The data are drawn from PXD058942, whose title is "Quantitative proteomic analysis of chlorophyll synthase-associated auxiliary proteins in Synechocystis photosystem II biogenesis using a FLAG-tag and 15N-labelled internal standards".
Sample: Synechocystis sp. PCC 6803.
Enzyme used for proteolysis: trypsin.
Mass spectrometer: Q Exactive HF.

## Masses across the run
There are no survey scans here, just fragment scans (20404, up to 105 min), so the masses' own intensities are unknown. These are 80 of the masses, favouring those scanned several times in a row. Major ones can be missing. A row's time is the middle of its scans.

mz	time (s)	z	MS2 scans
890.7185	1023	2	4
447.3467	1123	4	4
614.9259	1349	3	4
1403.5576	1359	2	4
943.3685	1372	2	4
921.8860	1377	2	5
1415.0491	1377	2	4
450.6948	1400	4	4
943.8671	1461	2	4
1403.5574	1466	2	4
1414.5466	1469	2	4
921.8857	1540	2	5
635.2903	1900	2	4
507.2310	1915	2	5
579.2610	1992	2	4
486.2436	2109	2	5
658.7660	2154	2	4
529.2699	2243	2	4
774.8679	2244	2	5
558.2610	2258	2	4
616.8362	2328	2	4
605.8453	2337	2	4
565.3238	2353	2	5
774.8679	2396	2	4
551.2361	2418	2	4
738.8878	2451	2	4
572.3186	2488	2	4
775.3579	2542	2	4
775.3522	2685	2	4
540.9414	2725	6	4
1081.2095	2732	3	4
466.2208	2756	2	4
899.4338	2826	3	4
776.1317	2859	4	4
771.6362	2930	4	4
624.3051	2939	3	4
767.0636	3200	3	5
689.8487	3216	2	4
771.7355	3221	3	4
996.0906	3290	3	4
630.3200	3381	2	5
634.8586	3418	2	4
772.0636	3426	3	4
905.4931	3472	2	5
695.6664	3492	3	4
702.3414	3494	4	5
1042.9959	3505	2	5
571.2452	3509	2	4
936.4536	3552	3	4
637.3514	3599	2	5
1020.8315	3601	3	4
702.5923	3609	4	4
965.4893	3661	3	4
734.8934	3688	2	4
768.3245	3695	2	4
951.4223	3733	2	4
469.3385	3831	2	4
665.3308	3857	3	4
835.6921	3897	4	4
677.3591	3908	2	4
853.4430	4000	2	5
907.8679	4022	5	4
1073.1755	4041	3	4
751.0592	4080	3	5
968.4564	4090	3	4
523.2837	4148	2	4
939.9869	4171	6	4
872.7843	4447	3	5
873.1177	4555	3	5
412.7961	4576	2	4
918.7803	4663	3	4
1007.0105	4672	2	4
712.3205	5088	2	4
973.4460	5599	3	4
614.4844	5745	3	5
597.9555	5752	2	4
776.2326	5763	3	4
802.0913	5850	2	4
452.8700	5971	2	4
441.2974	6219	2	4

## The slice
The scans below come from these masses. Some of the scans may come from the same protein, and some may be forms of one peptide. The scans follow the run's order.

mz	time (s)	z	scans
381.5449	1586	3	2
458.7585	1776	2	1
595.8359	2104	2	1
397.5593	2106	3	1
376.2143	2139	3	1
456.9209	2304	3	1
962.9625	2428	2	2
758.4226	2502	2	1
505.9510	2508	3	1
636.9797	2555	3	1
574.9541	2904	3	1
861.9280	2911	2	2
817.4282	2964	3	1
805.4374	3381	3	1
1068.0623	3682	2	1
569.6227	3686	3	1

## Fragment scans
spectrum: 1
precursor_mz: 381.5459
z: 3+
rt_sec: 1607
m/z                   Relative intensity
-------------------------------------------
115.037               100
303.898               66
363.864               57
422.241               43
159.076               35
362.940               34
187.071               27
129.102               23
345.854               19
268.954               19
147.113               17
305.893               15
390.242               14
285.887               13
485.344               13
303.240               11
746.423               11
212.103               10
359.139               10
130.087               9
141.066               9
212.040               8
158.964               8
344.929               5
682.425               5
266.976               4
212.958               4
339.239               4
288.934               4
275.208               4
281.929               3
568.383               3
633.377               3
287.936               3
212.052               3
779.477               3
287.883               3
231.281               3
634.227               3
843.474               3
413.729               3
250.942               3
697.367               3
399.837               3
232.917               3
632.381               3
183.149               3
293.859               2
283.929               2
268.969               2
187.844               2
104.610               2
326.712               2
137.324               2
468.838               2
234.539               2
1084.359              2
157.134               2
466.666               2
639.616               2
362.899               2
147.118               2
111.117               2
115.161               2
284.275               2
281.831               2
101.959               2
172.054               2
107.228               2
Potential peptides:
1. DALPNM[Oxidation]PIKK	0.99
Protein: Large ribosomal subunit protein uL14 (rplN, P73310)
Fragment assignments: y1 at 147.113; y2 at 275.208; y4 at 485.344; y5 at 632.381; y6 at 746.423; y7 at 843.474; y7^2 at 422.241; y7^3 at 281.831; b2 at 187.071; y1-H2O at 129.102; y1-NH3 at 130.087; y5-CH4SO at 568.383; y6-CH4SO at 682.425; y7-CH4SO at 779.477; y7-CH4SO^2 at 390.242; y7-NH3^2 at 413.729; a2 at 159.076; internal-PIK at 339.239; internal-PNM[Oxidation] at 359.139; internal-PNM[Oxidation]PIK at 697.367

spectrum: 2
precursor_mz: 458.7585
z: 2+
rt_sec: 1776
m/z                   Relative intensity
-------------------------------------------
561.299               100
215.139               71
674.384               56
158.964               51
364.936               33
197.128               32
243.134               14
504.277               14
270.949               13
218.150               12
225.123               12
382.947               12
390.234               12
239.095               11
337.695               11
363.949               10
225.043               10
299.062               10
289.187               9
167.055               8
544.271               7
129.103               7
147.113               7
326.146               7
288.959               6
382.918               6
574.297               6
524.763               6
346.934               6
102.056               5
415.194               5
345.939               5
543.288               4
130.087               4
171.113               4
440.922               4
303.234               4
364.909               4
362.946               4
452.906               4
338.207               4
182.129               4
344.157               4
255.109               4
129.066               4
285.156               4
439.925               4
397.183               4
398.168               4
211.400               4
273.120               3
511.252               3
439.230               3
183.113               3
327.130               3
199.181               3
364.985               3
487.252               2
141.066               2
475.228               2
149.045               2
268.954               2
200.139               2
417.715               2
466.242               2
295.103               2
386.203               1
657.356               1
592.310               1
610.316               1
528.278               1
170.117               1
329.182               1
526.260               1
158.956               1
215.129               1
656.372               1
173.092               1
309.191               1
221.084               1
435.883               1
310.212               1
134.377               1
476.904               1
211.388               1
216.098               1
Potential peptides:
1. ELLGNTAAK	0.99
Protein: Large ribosomal subunit protein uL6 (rplF, P73306)
Fragment assignments: y1 at 147.113; y2 at 218.150; y3 at 289.187; y4 at 390.234; y5 at 504.277; y6 at 561.299; y7 at 674.384; y7^2 at 337.695; b2 at 243.134; y1-H2O at 129.103; y1-NH3 at 130.087; y2-H2O at 200.139; y5-NH3 at 487.252; y6-H2O at 543.288; y6-NH3 at 544.271; y7-H2O at 656.372; y7-NH3 at 657.356; y7-NH3^2 at 329.182; b2-H2O at 225.123; b3-H2O at 338.207; b6-H2O at 610.316; a1 at 102.056; a2 at 215.139; internal-LG at 171.113; internal-TA at 173.092; internal-NT at 216.098; internal-GNT-H2O at 255.109; internal-GNT at 273.120; internal-LGN at 285.156; internal-GNTA at 344.157; internal-LGNT at 386.203

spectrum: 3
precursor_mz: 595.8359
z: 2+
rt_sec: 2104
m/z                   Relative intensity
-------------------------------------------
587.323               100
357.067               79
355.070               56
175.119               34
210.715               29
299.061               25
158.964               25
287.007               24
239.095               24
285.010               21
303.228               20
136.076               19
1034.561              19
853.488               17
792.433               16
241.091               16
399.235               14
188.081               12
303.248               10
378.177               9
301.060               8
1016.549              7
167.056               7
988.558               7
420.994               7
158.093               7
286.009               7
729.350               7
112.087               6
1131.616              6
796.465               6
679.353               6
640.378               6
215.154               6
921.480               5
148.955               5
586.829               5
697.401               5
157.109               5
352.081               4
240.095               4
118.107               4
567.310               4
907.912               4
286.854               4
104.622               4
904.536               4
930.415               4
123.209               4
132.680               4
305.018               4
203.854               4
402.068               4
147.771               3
Potential peptides:
1. RLEIQGVGYR	0.99
Protein: Large ribosomal subunit protein uL6 (rplF, P73306)
Fragment assignments: y1 at 175.119; y6 at 679.353; y7 at 792.433; y8 at 921.480; y9 at 1034.561; b3 at 399.235; b5 at 640.378; b6 at 697.401; b7 at 796.465; b8 at 853.488; b9 at 1016.549; y1-H2O at 157.109; y1-NH3 at 158.093; y3-NH3 at 378.177; a9 at 988.558; parent-H2O^2 at 586.829; parent-NH3^2 at 587.323; immonium R-NH3 at 112.087; immonium Y at 136.076

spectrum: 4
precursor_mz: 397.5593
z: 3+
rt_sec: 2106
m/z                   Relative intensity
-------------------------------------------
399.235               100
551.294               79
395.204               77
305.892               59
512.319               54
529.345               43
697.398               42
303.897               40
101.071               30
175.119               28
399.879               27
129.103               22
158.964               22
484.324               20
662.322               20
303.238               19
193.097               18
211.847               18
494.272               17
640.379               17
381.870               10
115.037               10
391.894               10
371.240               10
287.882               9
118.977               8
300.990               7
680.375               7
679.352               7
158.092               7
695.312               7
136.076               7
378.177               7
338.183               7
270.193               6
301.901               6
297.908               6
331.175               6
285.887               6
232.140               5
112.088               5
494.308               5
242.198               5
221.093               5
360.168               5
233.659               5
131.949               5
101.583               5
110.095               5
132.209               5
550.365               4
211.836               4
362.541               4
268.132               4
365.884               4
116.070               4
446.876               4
Same neutral mass as scan 3, at another charge and at about the same time. Recurring here: scan 3's b3, b5, b6, y1 and y6.
Potential peptides:
1. RLEIQGVGYR	0.99
Protein: Large ribosomal subunit protein uL6 (rplF, P73306)
Fragment assignments: y1 at 175.119; y2 at 338.183; y3 at 395.204; y4 at 494.272; y5 at 551.294; y6 at 679.352; b2 at 270.193; b3 at 399.235; b4 at 512.319; b5 at 640.379; b6 at 697.398; y1-NH3 at 158.092; y3-NH3 at 378.177; y6-NH3 at 662.322; b4-H2O at 494.308; b6-NH3 at 680.375; a2 at 242.198; a3 at 371.240; a4 at 484.324; internal-GY-CO at 193.097; internal-GY at 221.093; immonium Q at 101.071; immonium R-NH3 at 112.088; immonium Y at 136.076

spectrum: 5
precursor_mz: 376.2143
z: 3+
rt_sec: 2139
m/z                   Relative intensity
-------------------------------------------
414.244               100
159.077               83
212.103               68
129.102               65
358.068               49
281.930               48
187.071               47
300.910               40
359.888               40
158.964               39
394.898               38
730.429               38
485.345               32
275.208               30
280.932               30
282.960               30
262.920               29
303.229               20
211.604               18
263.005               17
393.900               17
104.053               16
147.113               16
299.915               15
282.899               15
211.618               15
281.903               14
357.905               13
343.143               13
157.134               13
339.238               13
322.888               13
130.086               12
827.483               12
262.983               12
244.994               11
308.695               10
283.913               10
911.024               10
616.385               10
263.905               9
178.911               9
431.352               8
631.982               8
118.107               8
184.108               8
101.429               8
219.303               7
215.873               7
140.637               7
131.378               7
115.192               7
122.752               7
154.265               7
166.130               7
Relative to scan 1, the neutral mass is about 15.99 Da lighter. Recurring here: that scan's b2, y1, y2 and y4. Shifted by that mass, divided by the ion's charge: scan 1's y5 to 616.385, y6 to 730.429, y7 to 827.483, y7^2 to 414.244.
Potential peptides:
1. DALPNMPIKK	0.99
Protein: Large ribosomal subunit protein uL14 (rplN, P73310)
Fragment assignments: y1 at 147.113; y2 at 275.208; y4 at 485.345; y5 at 616.385; y5^2 at 308.695; y6 at 730.429; y7 at 827.483; y7^2 at 414.244; b2 at 187.071; y1-H2O at 129.102; y1-NH3 at 130.086; a2 at 159.077; internal-PIK at 339.238; internal-PNM at 343.143; immonium M at 104.053

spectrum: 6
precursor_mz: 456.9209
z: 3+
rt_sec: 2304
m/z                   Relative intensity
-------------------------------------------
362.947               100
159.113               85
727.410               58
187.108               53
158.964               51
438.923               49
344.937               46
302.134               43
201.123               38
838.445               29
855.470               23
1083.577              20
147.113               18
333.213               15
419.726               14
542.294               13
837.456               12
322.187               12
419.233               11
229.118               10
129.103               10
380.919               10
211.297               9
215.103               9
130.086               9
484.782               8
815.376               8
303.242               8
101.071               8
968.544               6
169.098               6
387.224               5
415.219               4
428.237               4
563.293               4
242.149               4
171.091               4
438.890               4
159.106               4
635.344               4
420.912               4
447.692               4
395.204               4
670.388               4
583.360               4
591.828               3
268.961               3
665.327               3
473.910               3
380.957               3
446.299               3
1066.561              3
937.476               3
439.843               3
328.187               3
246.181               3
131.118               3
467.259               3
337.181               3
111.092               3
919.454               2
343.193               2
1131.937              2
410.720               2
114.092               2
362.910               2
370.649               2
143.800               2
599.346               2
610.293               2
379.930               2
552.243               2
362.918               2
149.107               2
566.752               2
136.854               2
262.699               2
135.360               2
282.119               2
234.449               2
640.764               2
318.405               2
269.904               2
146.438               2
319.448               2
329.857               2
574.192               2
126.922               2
Potential peptides:
1. VSVDIQGSHLSVK	0.99
Protein: Large ribosomal subunit protein uL6 (rplF, P73306)
Fragment assignments: y1 at 147.113; y2 at 246.181; y3 at 333.213; y4 at 446.299; y5 at 583.360; y6 at 670.388; y7 at 727.410; y8 at 855.470; y8^2 at 428.237; y9^2 at 484.782; y10 at 1083.577; y10^2 at 542.294; y11^2 at 591.828; y12^2 at 635.344; b2 at 187.108; y1-H2O at 129.103; y1-NH3 at 130.086; y8-H2O at 837.456; y8-NH3 at 838.445; y8-H2O^2 at 419.233; y8-NH3^2 at 419.726; y10-NH3 at 1066.561; b2-H2O at 169.098; a2 at 159.113; internal-LS at 201.123; internal-VD at 215.103; internal-DI at 229.118; internal-IQ at 242.149; internal-GSH at 282.119; internal-SVD at 302.134; internal-VDI at 328.187; internal-GSHL at 395.204; internal-SVDI at 415.219; immonium Q at 101.071

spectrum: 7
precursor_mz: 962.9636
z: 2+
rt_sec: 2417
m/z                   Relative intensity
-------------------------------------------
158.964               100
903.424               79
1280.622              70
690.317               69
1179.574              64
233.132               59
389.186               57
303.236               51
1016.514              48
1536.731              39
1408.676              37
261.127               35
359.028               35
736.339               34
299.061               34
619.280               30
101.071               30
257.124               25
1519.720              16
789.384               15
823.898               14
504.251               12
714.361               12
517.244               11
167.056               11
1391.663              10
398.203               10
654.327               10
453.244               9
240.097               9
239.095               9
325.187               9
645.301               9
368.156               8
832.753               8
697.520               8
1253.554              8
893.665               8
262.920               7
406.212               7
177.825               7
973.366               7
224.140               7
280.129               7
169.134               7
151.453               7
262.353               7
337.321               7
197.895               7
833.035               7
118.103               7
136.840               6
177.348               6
Potential peptides:
1. M[Oxidation]IQQQTYLNVADNSGAR	0.99
Protein: Large ribosomal subunit protein uL14 (rplN, P73310)
Fragment assignments: y5 at 504.251; y6 at 619.280; y7 at 690.317; y8 at 789.384; y9 at 903.424; y10 at 1016.514; y11 at 1179.574; y12 at 1280.622; y13 at 1408.676; y14 at 1536.731; b2 at 261.127; b3 at 389.186; b4 at 517.244; b5 at 645.301; y13-NH3 at 1391.663; y14-NH3 at 1519.720; y15-H2O^2 at 823.898; b3-CH4SO at 325.187; b4-CH4SO at 453.244; a2 at 233.132; internal-QQ at 257.124; immonium Q at 101.071

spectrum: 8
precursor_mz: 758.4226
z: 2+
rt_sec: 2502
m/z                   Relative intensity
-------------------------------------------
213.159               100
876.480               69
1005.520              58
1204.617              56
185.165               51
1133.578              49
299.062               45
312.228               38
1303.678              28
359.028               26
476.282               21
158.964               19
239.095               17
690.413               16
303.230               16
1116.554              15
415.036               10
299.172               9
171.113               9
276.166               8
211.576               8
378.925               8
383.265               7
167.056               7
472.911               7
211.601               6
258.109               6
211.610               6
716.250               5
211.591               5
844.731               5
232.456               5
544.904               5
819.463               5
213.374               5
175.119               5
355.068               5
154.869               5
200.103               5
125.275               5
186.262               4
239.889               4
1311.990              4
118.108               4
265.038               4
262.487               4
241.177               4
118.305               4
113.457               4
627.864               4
Potential peptides:
1. VIVAQEGETITVTR	0.99
Protein: Large ribosomal subunit protein uL6 (rplF, P73306)
Fragment assignments: y1 at 175.119; y2 at 276.166; y4 at 476.282; y6 at 690.413; y7 at 819.463; y8 at 876.480; y9 at 1005.520; y10 at 1133.578; y11 at 1204.617; y12 at 1303.678; b2 at 213.159; b3 at 312.228; b4 at 383.265; y10-NH3 at 1116.554; a2 at 185.165; internal-VA at 171.113; internal-AQ at 200.103; internal-QE at 258.109; internal-VAQ at 299.172

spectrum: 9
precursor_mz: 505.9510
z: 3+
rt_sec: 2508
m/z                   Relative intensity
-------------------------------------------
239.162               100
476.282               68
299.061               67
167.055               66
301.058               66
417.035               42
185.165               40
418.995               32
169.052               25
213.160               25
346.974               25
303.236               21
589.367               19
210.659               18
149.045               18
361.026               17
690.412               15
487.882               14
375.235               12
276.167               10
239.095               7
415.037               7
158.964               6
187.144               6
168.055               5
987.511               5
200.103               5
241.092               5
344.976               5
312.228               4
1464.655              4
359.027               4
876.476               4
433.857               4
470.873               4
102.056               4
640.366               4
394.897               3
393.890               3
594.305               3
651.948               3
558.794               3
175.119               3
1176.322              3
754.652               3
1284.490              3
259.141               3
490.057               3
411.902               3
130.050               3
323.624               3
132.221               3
The same neutral mass as scan 8, in a different charge state and at about the same time. The peaks in common include that scan's b2, b3, y1, y2, y4, y6 and y8.
Potential peptides:
1. VIVAQEGETITVTR	0.99
Protein: Large ribosomal subunit protein uL6 (rplF, P73306)
Fragment assignments: y1 at 175.119; y2 at 276.167; y3 at 375.235; y4 at 476.282; y5 at 589.367; y6 at 690.412; y8 at 876.476; b2 at 213.160; b3 at 312.228; b6 at 640.366; y2-NH3 at 259.141; y9-H2O at 987.511; a2 at 185.165; immonium E at 102.056

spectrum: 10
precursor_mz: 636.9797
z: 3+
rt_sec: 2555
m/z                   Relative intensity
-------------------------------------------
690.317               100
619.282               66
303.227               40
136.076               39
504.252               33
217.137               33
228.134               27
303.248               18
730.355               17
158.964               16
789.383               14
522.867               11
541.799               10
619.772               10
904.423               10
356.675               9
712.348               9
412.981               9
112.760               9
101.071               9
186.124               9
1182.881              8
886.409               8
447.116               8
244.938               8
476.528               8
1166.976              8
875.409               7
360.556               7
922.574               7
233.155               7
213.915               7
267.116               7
Against scan 7, this peptide measures about 16.00 Da lighter. Shared peaks include that scan's y5, y6, y7 and y8.
Potential peptides:
1. MIQQQTYLNVADNSGAR	0.90
Protein: Large ribosomal subunit protein uL14 (rplN, P73310)
Fragment assignments: y5 at 504.252; y6 at 619.282; y7 at 690.317; y8 at 789.383; b6 at 730.355; y9-NH3 at 886.409; b6-H2O at 712.348; b7-H2O at 875.409; a2 at 217.137; internal-LN at 228.134; immonium Q at 101.071; immonium Y at 136.076

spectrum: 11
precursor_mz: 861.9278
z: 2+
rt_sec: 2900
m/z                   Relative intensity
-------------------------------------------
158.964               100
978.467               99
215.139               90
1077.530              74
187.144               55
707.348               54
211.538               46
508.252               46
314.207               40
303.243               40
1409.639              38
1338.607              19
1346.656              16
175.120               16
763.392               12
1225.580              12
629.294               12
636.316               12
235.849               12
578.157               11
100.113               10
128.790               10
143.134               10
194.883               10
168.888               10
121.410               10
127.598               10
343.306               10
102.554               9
Potential peptides:
1. TLVANM[Oxidation]VDGVAQGFER	0.99
Protein: Large ribosomal subunit protein uL6 (rplF, P73306)
Fragment assignments: y1 at 175.120; y4 at 508.252; y5 at 636.316; y6 at 707.348; y9 at 978.467; y10 at 1077.530; y12 at 1338.607; y13 at 1409.639; b2 at 215.139; b3 at 314.207; b6-NH3 at 629.294; a2 at 187.144

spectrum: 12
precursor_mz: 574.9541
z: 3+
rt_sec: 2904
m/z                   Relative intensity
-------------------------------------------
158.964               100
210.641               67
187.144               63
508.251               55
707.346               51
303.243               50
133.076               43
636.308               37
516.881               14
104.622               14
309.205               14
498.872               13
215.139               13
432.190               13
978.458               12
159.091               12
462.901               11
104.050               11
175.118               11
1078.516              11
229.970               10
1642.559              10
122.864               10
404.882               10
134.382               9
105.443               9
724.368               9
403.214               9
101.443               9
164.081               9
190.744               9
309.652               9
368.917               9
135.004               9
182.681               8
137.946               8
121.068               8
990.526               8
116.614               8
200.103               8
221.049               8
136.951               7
The same neutral mass as scan 11, at another charge and at about the same time. Shared peaks include scan 11's b2, y1, y4, y5, y6 and y9.
Potential peptides:
1. TLVANM[Oxidation]VDGVAQGFER	0.90
Protein: Large ribosomal subunit protein uL6 (rplF, P73306)
Fragment assignments: y1 at 175.118; y4 at 508.251; y5 at 636.308; y6 at 707.346; y9 at 978.458; b2 at 215.139; y5-H2O^2 at 309.652; a2 at 187.144; internal-VANM[Oxidation] at 432.190

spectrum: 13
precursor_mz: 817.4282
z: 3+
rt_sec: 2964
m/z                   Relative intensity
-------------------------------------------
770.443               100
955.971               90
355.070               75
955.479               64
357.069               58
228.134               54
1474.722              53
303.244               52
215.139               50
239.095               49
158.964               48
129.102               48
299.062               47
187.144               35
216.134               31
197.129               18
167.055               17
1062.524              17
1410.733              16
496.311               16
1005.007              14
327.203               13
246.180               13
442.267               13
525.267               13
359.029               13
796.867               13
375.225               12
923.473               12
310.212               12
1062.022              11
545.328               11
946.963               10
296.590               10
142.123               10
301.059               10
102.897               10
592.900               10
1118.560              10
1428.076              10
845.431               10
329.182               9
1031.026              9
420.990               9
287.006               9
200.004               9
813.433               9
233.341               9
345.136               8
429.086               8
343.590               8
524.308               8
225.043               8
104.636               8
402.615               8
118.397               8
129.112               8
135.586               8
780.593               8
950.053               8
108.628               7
Potential peptides:
1. LTLNVGYSKPVEM[Oxidation]TMPQGIEVK	0.60
2. LTLNVGYSKPVEMTM[Oxidation]PQGIEVK	0.30
Same sequence; the site is what is uncertain.
Protein: Large ribosomal subunit protein uL6 (rplF, P73306)
Fragment assignments (top candidate): y2 at 246.180; y3 at 375.225; y5 at 545.328; y7 at 770.443; y13 at 1474.722; y15^2 at 845.431; y17^2 at 955.479; y18^2 at 1005.007; y19^2 at 1062.022; y20^2 at 1118.560; b2 at 215.139; b4 at 442.267; y1-H2O at 129.102; y13-CH4SO at 1410.733; y15-CH4SO^2 at 813.433; y17-CH4SO^2 at 923.473; y17-NH3^2 at 946.963; b2-H2O at 197.129; b3-H2O at 310.212; b5-NH3 at 524.308; a2 at 187.144; internal-LNV at 327.203; internal-TLN at 329.182; internal-PQGIE at 525.267; y19^2 13C at 1062.524

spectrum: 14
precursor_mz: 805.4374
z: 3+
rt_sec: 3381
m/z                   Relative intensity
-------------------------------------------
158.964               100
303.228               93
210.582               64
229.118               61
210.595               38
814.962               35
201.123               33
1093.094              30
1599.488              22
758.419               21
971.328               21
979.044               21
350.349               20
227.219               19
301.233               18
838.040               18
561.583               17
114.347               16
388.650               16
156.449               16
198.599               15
Potential peptides:
1. VENNTQVIVSGIDKELLGNTAAK at M+1	0.60
2. something unlisted	0.40
Protein: Large ribosomal subunit protein uL6 (rplF, P73306), if the peptide is right
Fragment assignments: y15^2 at 758.419; y16^2 at 814.962; y19^2 at 979.044; y21^2 at 1093.094; b2 at 229.118; a2 at 201.123

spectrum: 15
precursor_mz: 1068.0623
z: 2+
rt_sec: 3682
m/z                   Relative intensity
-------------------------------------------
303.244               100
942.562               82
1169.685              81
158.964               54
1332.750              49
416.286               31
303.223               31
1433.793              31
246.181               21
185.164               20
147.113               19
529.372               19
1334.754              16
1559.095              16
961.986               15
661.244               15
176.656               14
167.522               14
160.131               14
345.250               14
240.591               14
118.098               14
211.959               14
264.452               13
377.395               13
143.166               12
Potential peptides:
1. VLGTGNC[Carbamidomethyl]TYGGIGDQIIAVVK	0.99
Protein: Large ribosomal subunit protein uL14 (rplN, P73310)
Fragment assignments: y1 at 147.113; y2 at 246.181; y3 at 345.250; y4 at 416.286; y5 at 529.372; y9 at 942.562; y12 at 1169.685; y13 at 1332.750; y14 at 1433.793; y19^2 at 961.986; a2 at 185.164

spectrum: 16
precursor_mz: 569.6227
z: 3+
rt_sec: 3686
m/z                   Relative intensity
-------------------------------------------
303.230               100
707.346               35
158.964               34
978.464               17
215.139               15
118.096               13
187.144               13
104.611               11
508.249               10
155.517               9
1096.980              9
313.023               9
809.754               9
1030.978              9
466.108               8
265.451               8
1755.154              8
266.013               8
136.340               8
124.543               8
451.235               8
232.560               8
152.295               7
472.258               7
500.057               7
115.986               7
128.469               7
Against scan 12, this peptide measures about 15.99 Da lighter. Shared peaks include scan 12's b2, y4, y6 and y9.
Potential peptides:
1. TLVANMVDGVAQGFER	0.90
Protein: Large ribosomal subunit protein uL6 (rplF, P73306)
Fragment assignments: y3 at 451.235; y4 at 508.249; y6 at 707.346; y9 at 978.464; b2 at 215.139; a2 at 187.144

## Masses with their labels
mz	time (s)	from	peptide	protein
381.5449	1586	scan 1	DALPNM[Oxidation]PIKK	rplN
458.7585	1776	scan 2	ELLGNTAAK	rplF
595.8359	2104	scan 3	RLEIQGVGYR	rplF
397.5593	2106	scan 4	RLEIQGVGYR	rplF
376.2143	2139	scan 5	DALPNMPIKK	rplN
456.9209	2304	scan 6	VSVDIQGSHLSVK	rplF
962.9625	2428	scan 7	M[Oxidation]IQQQTYLNVADNSGAR	rplN
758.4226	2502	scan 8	VIVAQEGETITVTR	rplF
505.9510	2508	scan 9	VIVAQEGETITVTR	rplF
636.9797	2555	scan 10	MIQQQTYLNVADNSGAR	rplN
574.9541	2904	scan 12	TLVANM[Oxidation]VDGVAQGFER	rplF
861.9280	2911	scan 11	TLVANM[Oxidation]VDGVAQGFER	rplF
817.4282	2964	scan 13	LTLNVGYSKPVEM[Oxidation]TMPQGIEVK (site uncertain)	rplF
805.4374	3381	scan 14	VENNTQVIVSGIDKELLGNTAAK at M+1 (uncertain)	rplF, if the peptide is right
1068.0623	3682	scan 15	VLGTGNC[Carbamidomethyl]TYGGIGDQIIAVVK	rplN
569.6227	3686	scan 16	TLVANMVDGVAQGFER	rplF

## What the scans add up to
- Scans 1, 5, 7, 10 and 15: 3 peptides of Large ribosomal subunit protein uL14 (rplN, P73310). These scans cover residues 1-17 and 24-54 of its 122 residues.
- Scans 2, 3, 4, 6, 8, 9, 11, 12, 13 and 16: 6 peptides of Large ribosomal subunit protein uL6 (rplF, P73306). These scans cover residues 15-27, 41-54, 70-95, 103-124 and 139-147 of its 179 residues. Scan 14 may belong here too.